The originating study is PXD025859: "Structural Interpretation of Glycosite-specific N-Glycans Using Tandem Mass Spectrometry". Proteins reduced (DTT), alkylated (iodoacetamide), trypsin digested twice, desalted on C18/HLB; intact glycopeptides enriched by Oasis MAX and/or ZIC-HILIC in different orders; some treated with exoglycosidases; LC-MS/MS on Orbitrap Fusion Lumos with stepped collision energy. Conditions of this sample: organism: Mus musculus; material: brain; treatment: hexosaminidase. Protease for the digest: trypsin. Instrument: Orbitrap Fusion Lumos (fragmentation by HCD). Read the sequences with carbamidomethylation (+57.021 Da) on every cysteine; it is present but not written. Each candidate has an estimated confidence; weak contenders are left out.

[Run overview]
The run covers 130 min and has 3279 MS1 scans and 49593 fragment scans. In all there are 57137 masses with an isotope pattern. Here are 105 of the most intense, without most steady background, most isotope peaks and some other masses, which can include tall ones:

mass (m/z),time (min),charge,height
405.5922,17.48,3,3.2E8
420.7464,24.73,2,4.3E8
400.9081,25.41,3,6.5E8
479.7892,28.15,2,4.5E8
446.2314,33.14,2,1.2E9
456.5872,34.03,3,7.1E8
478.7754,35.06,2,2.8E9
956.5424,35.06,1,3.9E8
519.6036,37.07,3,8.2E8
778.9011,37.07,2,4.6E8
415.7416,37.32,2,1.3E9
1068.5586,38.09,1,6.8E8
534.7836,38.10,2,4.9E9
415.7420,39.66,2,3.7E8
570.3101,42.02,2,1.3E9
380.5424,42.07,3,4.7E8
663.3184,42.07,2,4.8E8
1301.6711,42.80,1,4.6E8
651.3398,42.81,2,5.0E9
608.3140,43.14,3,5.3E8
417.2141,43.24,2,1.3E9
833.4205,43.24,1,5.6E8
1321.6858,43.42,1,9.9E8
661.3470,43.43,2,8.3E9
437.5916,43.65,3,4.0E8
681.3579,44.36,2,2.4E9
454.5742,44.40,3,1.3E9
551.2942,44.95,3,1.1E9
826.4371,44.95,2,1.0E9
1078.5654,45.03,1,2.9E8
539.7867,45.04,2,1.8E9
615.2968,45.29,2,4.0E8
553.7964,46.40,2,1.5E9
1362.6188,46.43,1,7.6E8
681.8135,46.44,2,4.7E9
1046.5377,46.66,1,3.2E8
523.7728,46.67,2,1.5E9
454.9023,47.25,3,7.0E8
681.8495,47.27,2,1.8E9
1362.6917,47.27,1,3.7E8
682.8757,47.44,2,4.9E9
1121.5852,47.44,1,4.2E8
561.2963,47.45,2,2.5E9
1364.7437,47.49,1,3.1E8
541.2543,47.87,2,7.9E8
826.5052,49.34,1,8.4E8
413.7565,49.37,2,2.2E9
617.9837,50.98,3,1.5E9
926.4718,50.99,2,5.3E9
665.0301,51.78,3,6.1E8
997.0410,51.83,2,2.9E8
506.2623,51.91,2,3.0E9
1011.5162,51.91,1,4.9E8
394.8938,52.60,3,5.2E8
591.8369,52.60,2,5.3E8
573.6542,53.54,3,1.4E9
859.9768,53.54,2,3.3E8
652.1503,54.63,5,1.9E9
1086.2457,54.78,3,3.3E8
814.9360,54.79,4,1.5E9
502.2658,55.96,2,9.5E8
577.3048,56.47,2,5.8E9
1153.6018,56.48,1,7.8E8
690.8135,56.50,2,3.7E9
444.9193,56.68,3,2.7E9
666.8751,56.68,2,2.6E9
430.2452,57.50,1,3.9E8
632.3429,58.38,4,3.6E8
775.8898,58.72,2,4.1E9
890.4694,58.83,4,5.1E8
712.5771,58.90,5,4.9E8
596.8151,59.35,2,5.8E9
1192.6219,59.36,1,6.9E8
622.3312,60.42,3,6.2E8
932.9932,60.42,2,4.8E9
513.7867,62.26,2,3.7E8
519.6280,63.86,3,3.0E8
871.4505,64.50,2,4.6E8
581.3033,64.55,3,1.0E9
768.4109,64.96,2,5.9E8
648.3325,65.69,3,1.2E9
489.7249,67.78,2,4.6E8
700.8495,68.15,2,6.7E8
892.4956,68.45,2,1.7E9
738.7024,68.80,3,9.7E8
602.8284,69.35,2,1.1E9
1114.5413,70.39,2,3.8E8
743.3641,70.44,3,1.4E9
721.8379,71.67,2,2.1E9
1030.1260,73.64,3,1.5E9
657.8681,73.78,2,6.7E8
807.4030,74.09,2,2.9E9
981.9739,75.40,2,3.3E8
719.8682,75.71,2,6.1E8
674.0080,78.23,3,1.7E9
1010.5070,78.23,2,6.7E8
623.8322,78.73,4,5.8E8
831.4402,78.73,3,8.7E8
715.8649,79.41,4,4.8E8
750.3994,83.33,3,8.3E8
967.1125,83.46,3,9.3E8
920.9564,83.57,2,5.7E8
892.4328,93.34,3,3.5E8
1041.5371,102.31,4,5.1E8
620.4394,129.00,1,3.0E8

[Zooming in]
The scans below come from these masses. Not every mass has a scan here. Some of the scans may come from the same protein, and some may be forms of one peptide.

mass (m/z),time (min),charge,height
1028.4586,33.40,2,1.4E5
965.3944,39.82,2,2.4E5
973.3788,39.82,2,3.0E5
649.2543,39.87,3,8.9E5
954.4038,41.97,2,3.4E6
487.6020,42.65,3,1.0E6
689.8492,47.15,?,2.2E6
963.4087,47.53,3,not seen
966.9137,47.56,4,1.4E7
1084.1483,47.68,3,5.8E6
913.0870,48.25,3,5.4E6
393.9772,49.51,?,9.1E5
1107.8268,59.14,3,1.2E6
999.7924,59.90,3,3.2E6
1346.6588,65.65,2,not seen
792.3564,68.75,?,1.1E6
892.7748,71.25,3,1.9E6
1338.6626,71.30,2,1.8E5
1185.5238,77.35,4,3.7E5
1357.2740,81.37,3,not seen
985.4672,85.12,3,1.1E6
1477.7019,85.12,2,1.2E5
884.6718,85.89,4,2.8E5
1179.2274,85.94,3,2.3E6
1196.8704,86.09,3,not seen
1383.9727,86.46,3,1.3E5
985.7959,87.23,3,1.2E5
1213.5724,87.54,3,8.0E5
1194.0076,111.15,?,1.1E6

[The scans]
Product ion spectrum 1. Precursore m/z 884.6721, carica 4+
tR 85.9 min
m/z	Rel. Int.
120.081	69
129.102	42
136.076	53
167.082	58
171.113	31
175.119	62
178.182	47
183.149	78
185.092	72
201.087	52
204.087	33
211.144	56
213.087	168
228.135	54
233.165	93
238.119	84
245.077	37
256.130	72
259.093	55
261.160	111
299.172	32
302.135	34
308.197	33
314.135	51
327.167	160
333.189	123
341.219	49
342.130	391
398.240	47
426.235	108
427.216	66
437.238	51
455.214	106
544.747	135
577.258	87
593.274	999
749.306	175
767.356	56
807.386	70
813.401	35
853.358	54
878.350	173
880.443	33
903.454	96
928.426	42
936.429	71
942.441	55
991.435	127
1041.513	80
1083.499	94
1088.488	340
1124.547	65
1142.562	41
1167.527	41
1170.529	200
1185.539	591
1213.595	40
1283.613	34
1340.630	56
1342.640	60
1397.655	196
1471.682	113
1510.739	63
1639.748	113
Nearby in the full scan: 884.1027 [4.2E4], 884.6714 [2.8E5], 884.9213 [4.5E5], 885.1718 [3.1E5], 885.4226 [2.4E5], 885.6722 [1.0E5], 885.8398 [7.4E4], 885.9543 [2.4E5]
Interpretation: LGLGIDEDEVTAEEPSAAVPDEIPPLEGDEDASR
Est. probability: 99%
Assigned peaks:
175.119 → y1
333.189 → y3
577.258 → y5
749.306 → y7
878.350 → y8
991.435 → y9
1088.488 → y10
544.747 → y10^2
1185.539 → y11
593.274 → y11^2
1639.748 → y15
171.113 → b2
341.219 → b4
813.401 → b8
942.441 → b9
1041.513 → b10
1142.562 → b11
1213.595 → b12
1342.640 → b13
1471.682 → b14
1167.527 → y11-H2O
1124.547 → b11-H2O
167.082 → int. PS-H2O
183.149 → int. IP-CO
185.092 → int. PS
201.087 → int. AE
211.144 → int. IP
213.087 → int. PD
228.135 → int. GLG
238.119 → int. PSA-H2O
245.077 → int. DE
256.130 → int. PSA
259.093 → int. EE
302.135 → int. TAE
308.197 → int. IPP
314.135 → int. EPS
327.167 → int. PSAA
342.130 → int. PDE
426.235 → int. PSAAV
437.238 → int. EIPP
455.214 → int. PDEI

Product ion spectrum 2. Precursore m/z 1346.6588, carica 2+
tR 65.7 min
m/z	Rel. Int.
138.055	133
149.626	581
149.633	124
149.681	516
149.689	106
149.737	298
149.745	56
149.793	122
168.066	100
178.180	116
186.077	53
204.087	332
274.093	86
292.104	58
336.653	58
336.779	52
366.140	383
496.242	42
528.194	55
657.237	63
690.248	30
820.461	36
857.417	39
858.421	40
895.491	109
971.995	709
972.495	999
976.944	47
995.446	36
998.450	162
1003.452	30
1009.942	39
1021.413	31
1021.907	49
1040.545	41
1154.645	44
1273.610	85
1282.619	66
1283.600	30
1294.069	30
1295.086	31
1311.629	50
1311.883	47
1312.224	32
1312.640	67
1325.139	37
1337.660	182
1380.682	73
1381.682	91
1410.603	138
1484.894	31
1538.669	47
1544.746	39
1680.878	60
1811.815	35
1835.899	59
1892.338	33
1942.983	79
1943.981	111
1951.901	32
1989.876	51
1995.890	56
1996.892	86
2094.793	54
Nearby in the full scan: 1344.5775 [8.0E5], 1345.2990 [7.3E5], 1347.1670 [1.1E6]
Interpretation: IEQGSLILSNVQPSDTM[+15.9949]VTQCEAR
Est. probability: 60%
Could also be: GWSVLQADKYYPNEGYPVKGYEK picked at isotope +1 10%
Assigned peaks, assuming the first:
1410.603 → y12
1538.669 → y13
1951.901 → y17
1154.645 → b11
1337.660 → parent-H2O^2

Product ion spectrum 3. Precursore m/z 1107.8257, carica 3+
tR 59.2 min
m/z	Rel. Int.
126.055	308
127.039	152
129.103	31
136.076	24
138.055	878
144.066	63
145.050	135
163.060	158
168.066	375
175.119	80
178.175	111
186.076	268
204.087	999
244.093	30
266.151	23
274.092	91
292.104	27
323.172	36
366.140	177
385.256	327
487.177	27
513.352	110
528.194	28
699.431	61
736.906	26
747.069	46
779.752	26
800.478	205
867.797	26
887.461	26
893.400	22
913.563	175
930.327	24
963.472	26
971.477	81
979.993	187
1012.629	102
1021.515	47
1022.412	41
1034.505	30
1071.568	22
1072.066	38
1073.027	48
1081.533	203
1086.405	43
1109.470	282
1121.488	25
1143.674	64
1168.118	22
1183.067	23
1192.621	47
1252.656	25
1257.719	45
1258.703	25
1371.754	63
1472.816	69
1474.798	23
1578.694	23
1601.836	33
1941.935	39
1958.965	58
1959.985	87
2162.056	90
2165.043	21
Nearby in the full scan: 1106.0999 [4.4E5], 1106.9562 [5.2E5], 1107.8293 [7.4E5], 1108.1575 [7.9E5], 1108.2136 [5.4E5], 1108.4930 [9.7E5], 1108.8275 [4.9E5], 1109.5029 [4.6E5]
Interpretation: GEGNETNNMVITWKPLR plus an N-glycan near 1362 Da; its composition is open
Est. probability: 90%
Assigned peaks:
175.119 → y1
385.256 → y3
513.352 → y4
699.431 → y5
800.478 → y6
913.563 → y7
1012.629 → y8
1143.674 → y9
1257.719 → y10
1371.754 → y11
1472.816 → y12
736.906 → y12^2
1601.836 → y13
244.093 → b3
487.177 → b5
930.327 → b9-NH3
138.055 → HexNAc fragment oxonium
144.066 → HexNAc fragment oxonium
168.066 → HexNAc-2H2O oxonium
186.076 → HexNAc-H2O oxonium
204.087 → HexNAc oxonium
366.140 → HexHexNAc oxonium
528.194 → Hex2HexNAc oxonium
979.993 → Y0^2
1081.533 → Y1^2
1183.067 → Y2^2
1958.965 → Y0
2162.056 → Y1
1959.985 → Y0+i

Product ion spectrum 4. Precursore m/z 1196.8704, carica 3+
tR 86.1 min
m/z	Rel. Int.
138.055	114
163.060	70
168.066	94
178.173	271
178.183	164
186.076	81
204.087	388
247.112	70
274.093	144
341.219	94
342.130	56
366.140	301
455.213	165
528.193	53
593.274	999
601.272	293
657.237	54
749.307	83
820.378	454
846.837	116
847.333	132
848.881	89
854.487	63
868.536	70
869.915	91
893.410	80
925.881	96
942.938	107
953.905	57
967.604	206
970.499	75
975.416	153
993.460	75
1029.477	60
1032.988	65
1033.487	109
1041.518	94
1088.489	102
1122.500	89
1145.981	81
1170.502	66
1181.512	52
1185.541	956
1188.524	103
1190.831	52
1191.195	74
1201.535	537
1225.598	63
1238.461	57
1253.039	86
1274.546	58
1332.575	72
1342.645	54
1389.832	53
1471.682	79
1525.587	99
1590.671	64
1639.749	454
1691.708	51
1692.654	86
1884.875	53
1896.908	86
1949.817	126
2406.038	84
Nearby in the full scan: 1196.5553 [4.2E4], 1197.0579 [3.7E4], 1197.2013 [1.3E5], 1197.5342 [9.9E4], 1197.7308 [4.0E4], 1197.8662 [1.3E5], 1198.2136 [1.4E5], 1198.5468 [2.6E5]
Interpretation: LGLGIDEDEVTAEEPSAAVPDEIPPLEGDEDASR, carrying an iron(III) ion in place of three protons (+52.911 Da) at an undetermined site
Est. probability: 40%
Assigned peaks:
749.307 → y7
1088.489 → y10
1185.541 → y11
593.274 → y11^2
1639.749 → y15
820.378 → y15^2
869.915 → y16^2
1032.988 → y20^2
1274.546 → y24^2
341.219 → b4
1041.518 → b10
1342.645 → b13
1949.817 → b19
1191.195 → parent-NH3^3
342.130 → int. PDE
455.213 → int. PDEI
1033.487 → y20^2+i

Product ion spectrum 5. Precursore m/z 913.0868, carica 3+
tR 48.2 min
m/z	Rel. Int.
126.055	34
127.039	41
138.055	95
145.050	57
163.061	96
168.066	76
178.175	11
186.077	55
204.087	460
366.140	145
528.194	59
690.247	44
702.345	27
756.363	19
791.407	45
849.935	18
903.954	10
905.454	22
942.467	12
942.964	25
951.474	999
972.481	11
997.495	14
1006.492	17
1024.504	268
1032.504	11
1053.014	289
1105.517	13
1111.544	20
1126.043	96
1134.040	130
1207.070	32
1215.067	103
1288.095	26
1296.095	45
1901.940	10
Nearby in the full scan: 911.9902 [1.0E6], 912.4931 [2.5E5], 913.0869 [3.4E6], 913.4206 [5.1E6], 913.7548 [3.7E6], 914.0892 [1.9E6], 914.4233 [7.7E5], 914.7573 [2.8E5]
Interpretation: no confident match

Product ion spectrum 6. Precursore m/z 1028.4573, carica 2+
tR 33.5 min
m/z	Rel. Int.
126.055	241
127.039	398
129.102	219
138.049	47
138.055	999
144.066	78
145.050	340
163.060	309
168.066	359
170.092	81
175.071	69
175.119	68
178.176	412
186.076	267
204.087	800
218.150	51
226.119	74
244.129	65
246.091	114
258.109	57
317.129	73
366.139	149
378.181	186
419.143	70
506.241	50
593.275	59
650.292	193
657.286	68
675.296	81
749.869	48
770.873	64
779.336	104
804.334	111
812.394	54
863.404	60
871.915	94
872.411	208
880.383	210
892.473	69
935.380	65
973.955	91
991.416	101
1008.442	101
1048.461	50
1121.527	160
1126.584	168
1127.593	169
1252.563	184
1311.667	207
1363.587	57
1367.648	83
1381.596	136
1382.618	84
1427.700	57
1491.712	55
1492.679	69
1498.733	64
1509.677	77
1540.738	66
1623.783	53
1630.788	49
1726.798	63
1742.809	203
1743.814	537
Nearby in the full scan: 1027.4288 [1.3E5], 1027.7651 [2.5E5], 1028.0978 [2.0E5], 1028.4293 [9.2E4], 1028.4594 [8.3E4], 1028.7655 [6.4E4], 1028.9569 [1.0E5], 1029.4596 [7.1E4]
Interpretation: SSEDKQEMLQTEGSQCAK
Est. probability: 99%
Assigned peaks:
218.150 → y2
378.181 → y3
506.241 → y4
593.275 → y5
650.292 → y6
779.336 → y7
880.383 → y8
1008.442 → y9
1121.527 → y10
1252.563 → y11
1381.596 → y12
1509.677 → y13
175.071 → b2
419.143 → b4
675.296 → b6
804.334 → b7
935.380 → b8
1048.461 → b9
129.102 → y1-H2O
991.416 → y9-NH3
1363.587 → y12-H2O
657.286 → b6-H2O

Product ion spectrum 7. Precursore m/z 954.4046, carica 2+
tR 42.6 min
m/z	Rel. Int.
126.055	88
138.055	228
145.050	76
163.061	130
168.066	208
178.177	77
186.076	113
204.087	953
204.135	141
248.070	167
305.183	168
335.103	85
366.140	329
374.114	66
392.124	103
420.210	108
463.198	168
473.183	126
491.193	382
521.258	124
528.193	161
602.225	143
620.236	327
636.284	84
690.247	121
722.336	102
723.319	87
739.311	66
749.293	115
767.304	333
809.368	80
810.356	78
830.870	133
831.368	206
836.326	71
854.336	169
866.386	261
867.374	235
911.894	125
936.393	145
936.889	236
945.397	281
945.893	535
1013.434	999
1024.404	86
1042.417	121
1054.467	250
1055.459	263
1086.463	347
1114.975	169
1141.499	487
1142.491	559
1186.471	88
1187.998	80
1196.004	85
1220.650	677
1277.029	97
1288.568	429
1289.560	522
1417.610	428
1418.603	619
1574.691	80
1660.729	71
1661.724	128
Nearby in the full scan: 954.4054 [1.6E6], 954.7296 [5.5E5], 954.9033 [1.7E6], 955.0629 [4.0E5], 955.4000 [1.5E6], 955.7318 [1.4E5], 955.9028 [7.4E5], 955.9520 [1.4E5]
Interpretation: SCSGVEFSTSGSSNTDTGK
Est. probability: 99%
Assigned peaks:
204.135 → y2
305.183 → y3
420.210 → y4
521.258 → y5
722.336 → y7
809.368 → y8
866.386 → y9
1054.467 → y11
1141.499 → y12
1288.568 → y13
1417.610 → y14
1660.729 → y17
830.870 → y17^2
248.070 → b2
335.103 → b3
392.124 → b4
491.193 → b5
620.236 → b6
767.304 → b7
854.336 → b8
1042.417 → b10
1186.471 → b12
936.393 → y10-NH3
374.114 → b4-H2O
473.183 → b5-H2O
602.225 → b6-H2O
749.293 → b7-H2O
836.326 → b8-H2O
1024.404 → b10-H2O
463.198 → a5
739.311 → a7
945.397 → parent-H2O^2
945.893 → parent-NH3^2
831.368 → y17^2+i
1289.560 → y13+i
1418.603 → y14+i
1661.724 → y17+i

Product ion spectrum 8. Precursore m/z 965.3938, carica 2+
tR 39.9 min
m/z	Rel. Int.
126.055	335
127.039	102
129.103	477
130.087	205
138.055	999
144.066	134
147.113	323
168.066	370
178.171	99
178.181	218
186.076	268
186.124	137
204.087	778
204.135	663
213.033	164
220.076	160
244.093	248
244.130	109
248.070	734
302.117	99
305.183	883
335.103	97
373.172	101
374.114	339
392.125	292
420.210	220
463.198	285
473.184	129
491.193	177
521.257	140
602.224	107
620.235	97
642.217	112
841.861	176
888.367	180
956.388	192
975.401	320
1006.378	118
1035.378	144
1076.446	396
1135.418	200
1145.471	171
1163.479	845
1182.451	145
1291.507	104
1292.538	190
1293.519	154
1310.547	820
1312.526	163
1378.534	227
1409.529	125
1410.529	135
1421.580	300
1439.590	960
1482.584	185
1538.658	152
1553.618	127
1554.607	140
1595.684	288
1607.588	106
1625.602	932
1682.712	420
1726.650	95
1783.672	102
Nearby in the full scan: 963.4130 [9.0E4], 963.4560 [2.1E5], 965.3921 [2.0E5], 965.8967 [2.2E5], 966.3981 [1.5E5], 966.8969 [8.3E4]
Interpretation: unassigned

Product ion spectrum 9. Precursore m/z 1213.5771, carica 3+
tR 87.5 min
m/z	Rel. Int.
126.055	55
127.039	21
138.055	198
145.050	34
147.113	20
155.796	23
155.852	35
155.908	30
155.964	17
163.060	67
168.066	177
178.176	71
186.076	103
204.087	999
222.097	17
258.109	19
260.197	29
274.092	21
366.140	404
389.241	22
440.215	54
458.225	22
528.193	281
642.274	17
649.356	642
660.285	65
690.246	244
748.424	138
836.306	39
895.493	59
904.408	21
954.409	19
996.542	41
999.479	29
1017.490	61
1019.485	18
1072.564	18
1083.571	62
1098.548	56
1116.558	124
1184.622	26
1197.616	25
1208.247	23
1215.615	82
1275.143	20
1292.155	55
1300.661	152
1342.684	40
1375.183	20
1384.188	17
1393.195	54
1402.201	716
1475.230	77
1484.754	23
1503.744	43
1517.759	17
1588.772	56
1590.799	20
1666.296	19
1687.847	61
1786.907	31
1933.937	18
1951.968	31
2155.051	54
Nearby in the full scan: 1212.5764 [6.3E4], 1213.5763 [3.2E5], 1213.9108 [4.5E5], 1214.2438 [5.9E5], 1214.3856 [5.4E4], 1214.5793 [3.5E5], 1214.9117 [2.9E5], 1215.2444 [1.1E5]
Interpretation: EQTVSDPFLVVSNTSTFVPYEIK carrying about 1038 Da of N-glycan of unsettled composition
Est. probability: 90%
Assigned peaks:
147.113 → y1
260.197 → y2
389.241 → y3
649.356 → y5
748.424 → y6
895.493 → y7
996.542 → y8
1083.571 → y9
1184.622 → y10
1484.754 → y13
258.109 → b2
458.225 → b4
660.285 → b6
904.408 → b8
1017.490 → b9
1116.558 → b10
1517.759 → b14
1951.968 → b18
440.215 → b4-H2O
642.274 → b6-H2O
999.479 → b9-H2O
1098.548 → b10-H2O
1197.616 → b11-H2O
138.055 → HexNAc fragment oxonium
168.066 → HexNAc-2H2O oxonium
186.076 → HexNAc-H2O oxonium
204.087 → HexNAc oxonium
366.140 → HexHexNAc oxonium
528.193 → Hex2HexNAc oxonium
1300.661 → Y0^2
1402.201 → Y1^2
1475.230 → Y1+Fuc^2
1503.744 → Y2^2

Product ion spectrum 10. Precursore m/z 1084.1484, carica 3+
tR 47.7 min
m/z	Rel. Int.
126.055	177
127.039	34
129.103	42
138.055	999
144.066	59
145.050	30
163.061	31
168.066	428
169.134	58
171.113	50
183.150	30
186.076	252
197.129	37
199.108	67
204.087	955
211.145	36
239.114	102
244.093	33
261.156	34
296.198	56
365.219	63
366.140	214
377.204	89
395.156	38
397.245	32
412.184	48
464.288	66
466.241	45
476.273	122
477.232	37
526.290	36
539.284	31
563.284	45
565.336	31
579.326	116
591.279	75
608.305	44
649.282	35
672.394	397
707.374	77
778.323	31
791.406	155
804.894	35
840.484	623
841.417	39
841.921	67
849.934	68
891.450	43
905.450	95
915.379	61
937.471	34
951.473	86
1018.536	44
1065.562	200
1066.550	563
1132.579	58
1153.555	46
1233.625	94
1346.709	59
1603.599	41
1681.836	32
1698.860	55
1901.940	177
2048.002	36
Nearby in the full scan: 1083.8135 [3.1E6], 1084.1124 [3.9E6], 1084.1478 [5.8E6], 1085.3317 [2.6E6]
Interpretation: THNLTNLNPDLQYR, glycosylated (about 1550 Da of glycan, composition uncertain), taking the precursor as the M+2 isotope peak
Est. probability: 90%
Assigned peaks:
579.326 → y4
791.406 → y6
905.450 → y7
1018.536 → y8
1132.579 → y9
1346.709 → y11
239.114 → b2
466.241 → b4
1233.625 → b11
608.305 → b11-H2O^2
138.055 → HexNAc fragment oxonium
144.066 → HexNAc fragment oxonium
168.066 → HexNAc-2H2O oxonium
186.076 → HexNAc-H2O oxonium
204.087 → HexNAc oxonium
366.140 → HexHexNAc oxonium
849.934 → Y0^2
951.473 → Y1^2
1698.860 → Y0
1901.940 → Y1
2048.002 → Y1+Fuc

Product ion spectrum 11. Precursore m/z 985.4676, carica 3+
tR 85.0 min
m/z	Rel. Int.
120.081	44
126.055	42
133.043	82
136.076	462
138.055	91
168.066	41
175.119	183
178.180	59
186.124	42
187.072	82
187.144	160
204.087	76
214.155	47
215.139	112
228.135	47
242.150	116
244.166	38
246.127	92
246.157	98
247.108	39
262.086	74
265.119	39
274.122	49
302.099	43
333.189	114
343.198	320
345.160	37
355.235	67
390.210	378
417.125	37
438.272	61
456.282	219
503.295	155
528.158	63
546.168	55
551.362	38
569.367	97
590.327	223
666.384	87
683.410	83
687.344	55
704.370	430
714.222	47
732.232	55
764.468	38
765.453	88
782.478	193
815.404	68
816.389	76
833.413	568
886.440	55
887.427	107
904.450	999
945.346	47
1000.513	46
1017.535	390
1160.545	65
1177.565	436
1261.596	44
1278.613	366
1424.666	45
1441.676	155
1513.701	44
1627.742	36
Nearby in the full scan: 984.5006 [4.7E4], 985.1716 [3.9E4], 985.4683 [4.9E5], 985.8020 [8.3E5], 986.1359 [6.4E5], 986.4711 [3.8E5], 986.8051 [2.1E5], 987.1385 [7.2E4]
Interpretation: TLQLLNVGEEDDGEYTCLAENSLGSAR
Est. probability: 99%
Assigned peaks:
175.119 → y1
246.157 → y2
333.189 → y3
390.210 → y4
503.295 → y5
590.327 → y6
704.370 → y7
833.413 → y8
904.450 → y9
1017.535 → y10
1177.565 → y11
1278.613 → y12
1441.676 → y13
1627.742 → y15
215.139 → b2
343.198 → b3
456.282 → b4
569.367 → b5
683.410 → b6
782.478 → b7
1513.701 → b14
687.344 → y7-NH3
815.404 → y8-H2O
816.389 → y8-NH3
886.440 → y9-H2O
887.427 → y9-NH3
1000.513 → y10-NH3
1160.545 → y11-NH3
1261.596 → y12-NH3
438.272 → b4-H2O
551.362 → b5-H2O
666.384 → b6-NH3
764.468 → b7-H2O
765.453 → b7-NH3
187.144 → a2
187.072 → int. GE
214.155 → int. LQ-CO
228.135 → int. LN
242.150 → int. LQ
246.127 → int. CL-CO
247.108 → int. YT-H2O
262.086 → int. TC
265.119 → int. YT
274.122 → int. CL
302.099 → int. DGE
345.160 → int. CLA
355.235 → int. LQL
417.125 → int. EDDG
133.043 → imm(C(cam))
136.076 → imm(Y)

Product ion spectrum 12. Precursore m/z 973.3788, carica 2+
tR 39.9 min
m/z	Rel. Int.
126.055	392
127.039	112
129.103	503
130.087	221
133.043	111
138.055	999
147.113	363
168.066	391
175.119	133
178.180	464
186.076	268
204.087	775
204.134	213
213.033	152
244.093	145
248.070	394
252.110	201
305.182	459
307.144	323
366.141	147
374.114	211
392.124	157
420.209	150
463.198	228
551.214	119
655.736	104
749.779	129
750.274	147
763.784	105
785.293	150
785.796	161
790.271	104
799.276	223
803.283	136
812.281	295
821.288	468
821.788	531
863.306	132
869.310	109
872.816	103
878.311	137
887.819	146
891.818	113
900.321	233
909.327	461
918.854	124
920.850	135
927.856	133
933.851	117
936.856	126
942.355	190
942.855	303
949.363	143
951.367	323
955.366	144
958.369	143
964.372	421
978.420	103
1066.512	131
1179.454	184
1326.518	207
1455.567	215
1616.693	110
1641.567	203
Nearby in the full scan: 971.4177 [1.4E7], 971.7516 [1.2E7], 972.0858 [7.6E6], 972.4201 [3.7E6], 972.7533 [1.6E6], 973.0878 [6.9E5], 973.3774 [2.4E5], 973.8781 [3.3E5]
Against scan 7, this peptide measures about 37.95 Da heavier. The peaks in common include that scan's b2, b4, y2 and y3. Moved by the same mass: that scan's y12 to 1179.454, y13 to 1326.518, y14 to 1455.567.
Interpretation: SCSGVEFSTSGSSNTDTGK, carrying a calcium ion in place of two protons (+37.947 Da) at an undetermined site
Est. probability: 90%
Assigned peaks:
147.113 → y1
204.134 → y2
305.182 → y3
1179.454 → y12
1326.518 → y13
1455.567 → y14
248.070 → b2
392.124 → b4
1641.567 → b16
129.103 → y1-H2O
130.087 → y1-NH3
920.850 → y18-H2O^2
374.114 → b4-H2O
964.372 → parent-H2O^2
133.043 → imm(C(cam))

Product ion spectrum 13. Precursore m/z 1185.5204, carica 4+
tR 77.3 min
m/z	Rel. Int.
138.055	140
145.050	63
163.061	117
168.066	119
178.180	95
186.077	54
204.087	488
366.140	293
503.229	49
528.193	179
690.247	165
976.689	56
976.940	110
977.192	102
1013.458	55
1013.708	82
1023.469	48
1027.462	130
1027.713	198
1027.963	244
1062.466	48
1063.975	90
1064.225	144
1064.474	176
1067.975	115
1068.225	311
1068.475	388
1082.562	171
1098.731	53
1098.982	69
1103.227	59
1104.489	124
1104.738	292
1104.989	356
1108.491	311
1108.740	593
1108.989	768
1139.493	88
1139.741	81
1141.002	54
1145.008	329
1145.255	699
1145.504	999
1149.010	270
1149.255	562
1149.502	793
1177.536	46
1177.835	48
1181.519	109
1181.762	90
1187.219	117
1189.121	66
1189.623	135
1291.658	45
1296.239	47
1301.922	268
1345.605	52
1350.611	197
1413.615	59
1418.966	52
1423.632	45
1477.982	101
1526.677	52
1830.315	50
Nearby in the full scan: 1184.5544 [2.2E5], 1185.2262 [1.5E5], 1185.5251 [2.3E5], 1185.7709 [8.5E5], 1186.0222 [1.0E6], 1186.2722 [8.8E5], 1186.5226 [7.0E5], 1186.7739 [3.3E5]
Interpretation: not identified

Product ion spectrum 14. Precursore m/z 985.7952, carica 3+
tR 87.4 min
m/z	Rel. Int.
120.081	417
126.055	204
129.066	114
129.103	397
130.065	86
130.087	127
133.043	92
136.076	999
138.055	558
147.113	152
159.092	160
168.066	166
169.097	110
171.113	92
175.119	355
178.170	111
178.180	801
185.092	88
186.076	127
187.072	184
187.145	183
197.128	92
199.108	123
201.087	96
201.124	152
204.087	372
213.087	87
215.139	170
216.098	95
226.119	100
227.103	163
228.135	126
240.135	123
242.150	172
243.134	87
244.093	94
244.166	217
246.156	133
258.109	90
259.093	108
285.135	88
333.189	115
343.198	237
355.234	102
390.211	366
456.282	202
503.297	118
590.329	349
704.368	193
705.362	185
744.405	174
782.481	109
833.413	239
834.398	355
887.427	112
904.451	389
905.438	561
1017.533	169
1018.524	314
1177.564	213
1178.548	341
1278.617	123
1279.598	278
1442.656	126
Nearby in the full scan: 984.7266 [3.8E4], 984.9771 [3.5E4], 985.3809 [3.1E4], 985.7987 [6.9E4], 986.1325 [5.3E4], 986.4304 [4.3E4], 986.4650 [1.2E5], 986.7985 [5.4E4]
Against scan 11, the neutral mass is about 0.98 Da heavier. The peaks in common include scan 11's b4, b7, y1, y2, y3, y4, y5 and y6. Moved by the same mass: that scan's y7 to 705.362, y8 to 834.398, y9 to 905.438, y10 to 1018.524, y11 to 1178.548.
Interpretation: TLQLLNVGEEDDGEYTCLAEN[+0.9840]SLGSAR
Est. probability: 75%
Could also be: TLQLLNVGEEDDGEYTCLAENSLGSAR picked at isotope +1 10%
Assigned peaks, assuming the first:
175.119 → y1
246.156 → y2
333.189 → y3
390.211 → y4
503.297 → y5
590.329 → y6
705.362 → y7
834.398 → y8
905.438 → y9
1018.524 → y10
1178.548 → y11
1279.598 → y12
1442.656 → y13
215.139 → b2
343.198 → b3
456.282 → b4
782.481 → b7
887.427 → y9-H2O
197.128 → b2-H2O
187.145 → a2
171.113 → int. LG
187.072 → int. GE
201.087 → int. AE
201.124 → int. SL
216.098 → int. GSA
228.135 → int. LN
242.150 → int. LQ
259.093 → int. EE
355.234 → int. LQL
133.043 → imm(C(cam))
136.076 → imm(Y)

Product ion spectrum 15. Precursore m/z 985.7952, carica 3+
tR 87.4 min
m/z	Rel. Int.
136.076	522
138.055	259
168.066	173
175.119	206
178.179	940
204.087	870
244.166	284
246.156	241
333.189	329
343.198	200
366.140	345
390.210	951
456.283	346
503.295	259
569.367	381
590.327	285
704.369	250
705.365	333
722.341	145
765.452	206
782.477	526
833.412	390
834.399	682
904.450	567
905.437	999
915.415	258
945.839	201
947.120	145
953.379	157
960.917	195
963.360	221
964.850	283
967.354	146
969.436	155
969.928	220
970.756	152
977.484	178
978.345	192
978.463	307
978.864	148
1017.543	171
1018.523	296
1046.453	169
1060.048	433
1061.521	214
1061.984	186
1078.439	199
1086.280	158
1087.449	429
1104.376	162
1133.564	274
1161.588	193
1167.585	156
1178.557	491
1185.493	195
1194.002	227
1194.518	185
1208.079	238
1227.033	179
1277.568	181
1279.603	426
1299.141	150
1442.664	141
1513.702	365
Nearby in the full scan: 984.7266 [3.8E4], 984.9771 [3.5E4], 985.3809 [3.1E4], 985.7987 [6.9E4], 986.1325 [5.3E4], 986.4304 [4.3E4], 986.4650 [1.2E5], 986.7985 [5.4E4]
Compared with scan 11, the neutral mass is about 0.98 Da heavier. Shared peaks include that scan's b7, b14, y1, y2, y3, y4, y5 and y6. Moved by the same mass: scan 11's y8 to 834.399, y9 to 905.437, y10 to 1018.523, y11 to 1178.557, y12 to 1279.603.
Interpretation: TLQLLNVGEEDDGEYTCLAEN[+0.9840]SLGSAR
Est. probability: 65%
Assigned peaks:
175.119 → y1
246.156 → y2
333.189 → y3
390.210 → y4
503.295 → y5
590.327 → y6
834.399 → y8
905.437 → y9
1018.523 → y10
1178.557 → y11
1279.603 → y12
1442.664 → y13
1087.449 → y20^2
1194.002 → y22^2
343.198 → b3
456.283 → b4
569.367 → b5
782.477 → b7
1513.702 → b14
1078.439 → y20-H2O^2
1185.493 → y22-NH3^2
765.452 → b7-NH3
136.076 → imm(Y)

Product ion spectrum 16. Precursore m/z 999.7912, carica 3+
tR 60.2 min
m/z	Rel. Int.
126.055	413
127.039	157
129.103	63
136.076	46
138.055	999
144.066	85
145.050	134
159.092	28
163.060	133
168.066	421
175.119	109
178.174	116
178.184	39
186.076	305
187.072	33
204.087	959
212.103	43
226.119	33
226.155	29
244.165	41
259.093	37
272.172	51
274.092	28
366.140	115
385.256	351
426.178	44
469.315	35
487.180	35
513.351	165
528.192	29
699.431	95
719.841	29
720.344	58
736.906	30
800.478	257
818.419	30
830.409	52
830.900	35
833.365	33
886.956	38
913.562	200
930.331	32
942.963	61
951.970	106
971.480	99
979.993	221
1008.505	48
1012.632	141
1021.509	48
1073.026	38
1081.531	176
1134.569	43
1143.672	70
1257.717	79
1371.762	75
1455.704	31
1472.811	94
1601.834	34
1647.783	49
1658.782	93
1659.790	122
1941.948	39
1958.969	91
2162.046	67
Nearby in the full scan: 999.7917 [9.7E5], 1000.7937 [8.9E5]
Interpretation: GEGNETNNMVITWKPLR, glycosylated (about 1038 Da of glycan, composition uncertain)
Est. probability: 90%
Assigned peaks:
175.119 → y1
385.256 → y3
513.351 → y4
699.431 → y5
800.478 → y6
913.562 → y7
1012.632 → y8
1143.672 → y9
1257.717 → y10
1371.762 → y11
1472.811 → y12
736.906 → y12^2
886.956 → y15^2
187.072 → b2
487.180 → b5
942.963 → y16-NH3^2
930.331 → b9-NH3
138.055 → HexNAc fragment oxonium
144.066 → HexNAc fragment oxonium
168.066 → HexNAc-2H2O oxonium
186.076 → HexNAc-H2O oxonium
204.087 → HexNAc oxonium
366.140 → HexHexNAc oxonium
528.192 → Hex2HexNAc oxonium
979.993 → Y0^2
1081.531 → Y1^2
1958.969 → Y0
2162.046 → Y1
226.155 → int. KP
159.092 → imm(W)

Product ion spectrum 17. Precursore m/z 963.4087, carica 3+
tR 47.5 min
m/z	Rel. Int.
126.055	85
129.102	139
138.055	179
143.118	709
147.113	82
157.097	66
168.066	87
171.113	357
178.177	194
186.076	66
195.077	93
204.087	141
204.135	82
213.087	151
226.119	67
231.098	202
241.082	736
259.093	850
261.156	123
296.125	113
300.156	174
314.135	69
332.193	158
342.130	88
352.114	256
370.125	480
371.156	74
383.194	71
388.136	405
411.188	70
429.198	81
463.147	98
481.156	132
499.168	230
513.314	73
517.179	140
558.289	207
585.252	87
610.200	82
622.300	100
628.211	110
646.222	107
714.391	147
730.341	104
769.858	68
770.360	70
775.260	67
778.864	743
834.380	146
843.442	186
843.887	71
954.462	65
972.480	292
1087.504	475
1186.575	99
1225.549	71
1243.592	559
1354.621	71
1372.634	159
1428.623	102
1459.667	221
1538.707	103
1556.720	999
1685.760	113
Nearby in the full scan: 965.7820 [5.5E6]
Interpretation: GLEEEEEEEEEPSEGVDEERPEAGGK
Est. probability: 99%
Assigned peaks:
147.113 → y1
204.135 → y2
261.156 → y3
332.193 → y4
558.289 → y6
714.391 → y7
972.480 → y9
1087.504 → y10
1186.575 → y11
1243.592 → y12
622.300 → y12^2
1372.634 → y13
1459.667 → y14
730.341 → y14^2
1556.720 → y15
778.864 → y15^2
1685.760 → y16
171.113 → b2
300.156 → b3
429.198 → b4
129.102 → y1-H2O
954.462 → y9-H2O
1354.621 → y13-H2O
1538.707 → y15-H2O
769.858 → y15-H2O^2
834.380 → y16-H2O^2
411.188 → b4-H2O
143.118 → a2
157.097 → int. GV
231.098 → int. EE-CO
241.082 → int. EE-H2O
259.093 → int. EE
296.125 → int. EPS-H2O
314.135 → int. EPS
370.125 → int. EEE-H2O
371.156 → int. PSEG
388.136 → int. EEE
517.179 → int. EEEE
585.252 → int. PSEGVD
770.360 → y15-H2O^2+i

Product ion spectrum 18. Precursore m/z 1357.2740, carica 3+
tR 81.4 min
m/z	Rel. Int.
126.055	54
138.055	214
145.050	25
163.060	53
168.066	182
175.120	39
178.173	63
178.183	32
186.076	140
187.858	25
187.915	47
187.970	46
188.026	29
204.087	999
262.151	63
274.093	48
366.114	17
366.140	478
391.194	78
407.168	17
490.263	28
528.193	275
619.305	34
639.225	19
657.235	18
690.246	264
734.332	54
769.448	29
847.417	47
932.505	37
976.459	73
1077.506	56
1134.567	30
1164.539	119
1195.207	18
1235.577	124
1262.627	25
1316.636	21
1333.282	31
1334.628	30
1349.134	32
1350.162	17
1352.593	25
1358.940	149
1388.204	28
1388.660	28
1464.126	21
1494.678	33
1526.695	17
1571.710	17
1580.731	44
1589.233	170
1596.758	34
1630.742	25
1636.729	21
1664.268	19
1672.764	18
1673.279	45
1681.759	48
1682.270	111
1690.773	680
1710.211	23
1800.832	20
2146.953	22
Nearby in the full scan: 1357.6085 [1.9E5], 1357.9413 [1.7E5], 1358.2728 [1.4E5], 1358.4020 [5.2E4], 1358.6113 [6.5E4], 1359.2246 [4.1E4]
Interpretation: LVIQSLDYSDQGNYSCVASTELDEVESR with an N-glycan of about 892 Da, composition not settled
Est. probability: 90%
Assigned peaks:
175.120 → y1
262.151 → y2
391.194 → y3
490.263 → y4
619.305 → y5
734.332 → y6
847.417 → y7
976.459 → y8
1077.506 → y9
1164.539 → y10
1235.577 → y11
1494.678 → y13
769.448 → b7
932.505 → b8
1134.567 → b10
1262.627 → b11
1596.758 → b14
1316.636 → y12-H2O
138.055 → HexNAc fragment oxonium
168.066 → HexNAc-2H2O oxonium
186.076 → HexNAc-H2O oxonium
204.087 → HexNAc oxonium
366.140 → HexHexNAc oxonium
528.193 → Hex2HexNAc oxonium
1195.207 → Y2^3
1589.233 → Y0^2
1690.773 → Y1^2

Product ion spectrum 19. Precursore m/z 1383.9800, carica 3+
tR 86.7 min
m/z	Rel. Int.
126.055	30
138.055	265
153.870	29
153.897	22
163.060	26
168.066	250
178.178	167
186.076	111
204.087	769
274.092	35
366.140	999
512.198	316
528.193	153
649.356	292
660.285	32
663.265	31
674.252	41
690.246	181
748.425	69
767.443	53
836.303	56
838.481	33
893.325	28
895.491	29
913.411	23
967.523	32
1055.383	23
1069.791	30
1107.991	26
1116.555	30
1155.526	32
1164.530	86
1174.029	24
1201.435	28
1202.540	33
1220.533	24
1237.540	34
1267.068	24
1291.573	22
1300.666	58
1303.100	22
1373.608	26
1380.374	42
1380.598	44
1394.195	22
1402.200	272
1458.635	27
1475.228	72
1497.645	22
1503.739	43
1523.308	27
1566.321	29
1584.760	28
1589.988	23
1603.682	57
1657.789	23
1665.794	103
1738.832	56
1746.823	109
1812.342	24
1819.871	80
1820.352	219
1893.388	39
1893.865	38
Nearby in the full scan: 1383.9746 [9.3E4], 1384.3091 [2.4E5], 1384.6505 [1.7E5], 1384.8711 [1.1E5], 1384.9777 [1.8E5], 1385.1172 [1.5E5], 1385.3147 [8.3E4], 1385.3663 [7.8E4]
Interpretation: EQTVSDPFLVVSNTSTFVPYEIK plus an N-glycan near 1550 Da; its composition is open
Est. probability: 90%
Assigned peaks:
649.356 → y5
748.425 → y6
895.491 → y7
660.285 → b6
1116.555 → b10
138.055 → HexNAc fragment oxonium
168.066 → HexNAc-2H2O oxonium
186.076 → HexNAc-H2O oxonium
204.087 → HexNAc oxonium
366.140 → HexHexNAc oxonium
512.198 → HexHexNAcFuc oxonium
528.193 → Hex2HexNAc oxonium
1300.666 → Y0^2
1402.200 → Y1^2
1475.228 → Y1+Fuc^2
1503.739 → Y2^2
1584.760 → Y3^2
1665.794 → Y4^2
1746.823 → Y5^2

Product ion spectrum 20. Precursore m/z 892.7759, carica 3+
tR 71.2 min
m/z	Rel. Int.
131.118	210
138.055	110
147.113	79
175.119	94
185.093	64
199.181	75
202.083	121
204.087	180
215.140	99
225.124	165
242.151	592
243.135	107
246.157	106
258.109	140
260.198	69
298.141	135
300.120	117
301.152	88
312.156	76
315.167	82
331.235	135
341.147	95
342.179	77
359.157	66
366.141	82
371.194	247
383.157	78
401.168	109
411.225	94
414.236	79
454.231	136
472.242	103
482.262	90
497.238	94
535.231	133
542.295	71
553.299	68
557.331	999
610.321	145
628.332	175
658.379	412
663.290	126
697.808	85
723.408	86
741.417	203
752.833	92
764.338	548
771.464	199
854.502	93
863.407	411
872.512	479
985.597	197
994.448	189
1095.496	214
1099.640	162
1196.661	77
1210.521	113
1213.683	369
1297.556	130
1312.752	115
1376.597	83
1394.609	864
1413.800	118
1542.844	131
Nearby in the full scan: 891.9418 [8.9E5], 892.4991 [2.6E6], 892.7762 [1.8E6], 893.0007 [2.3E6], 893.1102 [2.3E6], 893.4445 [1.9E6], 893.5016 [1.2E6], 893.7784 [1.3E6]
Interpretation: IEQGSLILSNVQPSDTMVTQCEAR
Est. probability: 99%
Assigned peaks:
175.119 → y1
246.157 → y2
535.231 → y4
663.290 → y5
764.338 → y6
863.407 → y7
994.448 → y8
1095.496 → y9
1210.521 → y10
1297.556 → y11
1394.609 → y12
697.808 → y12^2
243.135 → b2
371.194 → b3
628.332 → b6
741.417 → b7
854.502 → b8
1376.597 → y12-H2O
752.833 → y13-H2O^2
225.124 → b2-H2O
497.238 → b5-H2O
610.321 → b6-H2O
723.408 → b7-H2O
215.140 → a2
185.093 → int. PS
202.083 → int. SN
258.109 → int. EQ
300.120 → int. PSD
301.152 → int. SNV
315.167 → int. LSN
342.179 → int. NVQ
401.168 → int. PSDT
414.236 → int. LSNV

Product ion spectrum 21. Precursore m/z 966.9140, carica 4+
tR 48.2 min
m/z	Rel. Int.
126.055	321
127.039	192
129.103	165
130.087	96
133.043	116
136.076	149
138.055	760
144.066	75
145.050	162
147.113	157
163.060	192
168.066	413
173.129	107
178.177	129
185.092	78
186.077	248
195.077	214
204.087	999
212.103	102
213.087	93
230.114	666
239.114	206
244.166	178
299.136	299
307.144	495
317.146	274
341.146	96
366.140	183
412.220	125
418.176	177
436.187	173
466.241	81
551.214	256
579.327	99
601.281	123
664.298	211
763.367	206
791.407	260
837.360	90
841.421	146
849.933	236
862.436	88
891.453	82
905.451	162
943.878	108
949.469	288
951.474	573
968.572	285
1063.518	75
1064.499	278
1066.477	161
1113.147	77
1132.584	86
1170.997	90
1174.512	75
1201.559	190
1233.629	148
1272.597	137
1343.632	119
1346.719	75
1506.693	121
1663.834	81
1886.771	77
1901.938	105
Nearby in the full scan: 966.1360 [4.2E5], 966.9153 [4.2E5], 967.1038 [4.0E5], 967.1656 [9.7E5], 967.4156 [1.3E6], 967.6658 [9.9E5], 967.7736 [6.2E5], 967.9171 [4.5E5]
Interpretation: THNLTNLNPDLQYR, glycosylated (about 2165 Da of glycan, composition uncertain), taking the precursor as the M+1 isotope peak
Est. probability: 90%
Assigned peaks:
579.327 → y4
791.407 → y6
905.451 → y7
1132.584 → y9
1346.719 → y11
239.114 → b2
466.241 → b4
1233.629 → b11
138.055 → HexNAc fragment oxonium
144.066 → HexNAc fragment oxonium
168.066 → HexNAc-2H2O oxonium
186.077 → HexNAc-H2O oxonium
204.087 → HexNAc oxonium
366.140 → HexHexNAc oxonium
849.933 → Y0^2
951.474 → Y1^2
1901.938 → Y1
136.076 → imm(Y)

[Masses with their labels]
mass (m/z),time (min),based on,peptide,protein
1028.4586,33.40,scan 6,SSEDKQEMLQTEGSQCAK,Atp6v1h
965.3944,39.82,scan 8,unknown,-
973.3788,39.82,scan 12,"SCSGVEFSTSGSSNTDTGK plus a calcium ion in place of two protons (+37.947 Da), site not determined",Vdac2
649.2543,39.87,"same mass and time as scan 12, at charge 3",SCSGVEFSTSGSSNTDTGK with a calcium ion in place of two protons (+37.947 Da); the site is not settled,Vdac2
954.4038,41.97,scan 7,SCSGVEFSTSGSSNTDTGK,Vdac2
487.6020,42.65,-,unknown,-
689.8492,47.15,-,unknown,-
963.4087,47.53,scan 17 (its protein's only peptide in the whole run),GLEEEEEEEEEPSEGVDEERPEAGGK,Gigyf1 (rests on one peptide)
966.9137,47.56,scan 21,"THNLTNLNPDLQYR, glycosylated (about 2165 Da of glycan, composition uncertain), taking the precursor as the M+1 isotope peak",L1cam
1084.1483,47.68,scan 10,"THNLTNLNPDLQYR with an N-glycan of about 1550 Da, composition not settled, taking the precursor as the M+2 isotope peak",L1cam
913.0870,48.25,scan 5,unknown,-
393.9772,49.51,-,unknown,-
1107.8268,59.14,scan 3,GEGNETNNMVITWKPLR plus an N-glycan near 1362 Da; its composition is open,L1cam
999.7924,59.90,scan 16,GEGNETNNMVITWKPLR plus an N-glycan near 1038 Da; its composition is open,L1cam
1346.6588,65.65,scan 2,IEQGSLILSNVQPSDTM[+15.9949]VTQCEAR (uncertain),"a variant or close relative of L1cam, if the peptide is right"
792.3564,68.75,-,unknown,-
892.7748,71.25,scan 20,IEQGSLILSNVQPSDTMVTQCEAR,a variant or close relative of L1cam
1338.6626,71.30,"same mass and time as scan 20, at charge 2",IEQGSLILSNVQPSDTMVTQCEAR,a variant or close relative of L1cam
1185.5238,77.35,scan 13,unknown,-
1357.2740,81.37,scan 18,LVIQSLDYSDQGNYSCVASTELDEVESR plus an N-glycan near 892 Da; its composition is open,L1cam
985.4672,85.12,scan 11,TLQLLNVGEEDDGEYTCLAENSLGSAR,L1cam
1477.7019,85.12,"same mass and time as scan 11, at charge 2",TLQLLNVGEEDDGEYTCLAENSLGSAR,L1cam
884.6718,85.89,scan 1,LGLGIDEDEVTAEEPSAAVPDEIPPLEGDEDASR,Hsp90ab1
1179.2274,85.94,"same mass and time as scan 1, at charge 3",LGLGIDEDEVTAEEPSAAVPDEIPPLEGDEDASR,Hsp90ab1
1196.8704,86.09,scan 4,LGLGIDEDEVTAEEPSAAVPDEIPPLEGDEDASR with an iron(III) ion in place of three protons (+52.911 Da) (unlocalised) (only a guess),"Hsp90ab1, if the peptide is right"
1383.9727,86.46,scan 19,EQTVSDPFLVVSNTSTFVPYEIK carrying about 1550 Da of N-glycan of unsettled composition,a variant or close relative of L1cam
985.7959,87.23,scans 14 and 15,TLQLLNVGEEDDGEYTCLAEN[+0.9840]SLGSAR (uncertain),L1cam
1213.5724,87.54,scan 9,"EQTVSDPFLVVSNTSTFVPYEIK, glycosylated (about 1038 Da of glycan, composition uncertain)",a variant or close relative of L1cam
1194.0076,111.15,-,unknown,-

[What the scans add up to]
- Scans 3, 9, 10, 11, 14, 16, 18, 19, 20 and 21: 6 peptides of Neural cell adhesion molecule L1 (L1cam, P11627) or of its close relatives. Scans 2 and 15 may belong here too.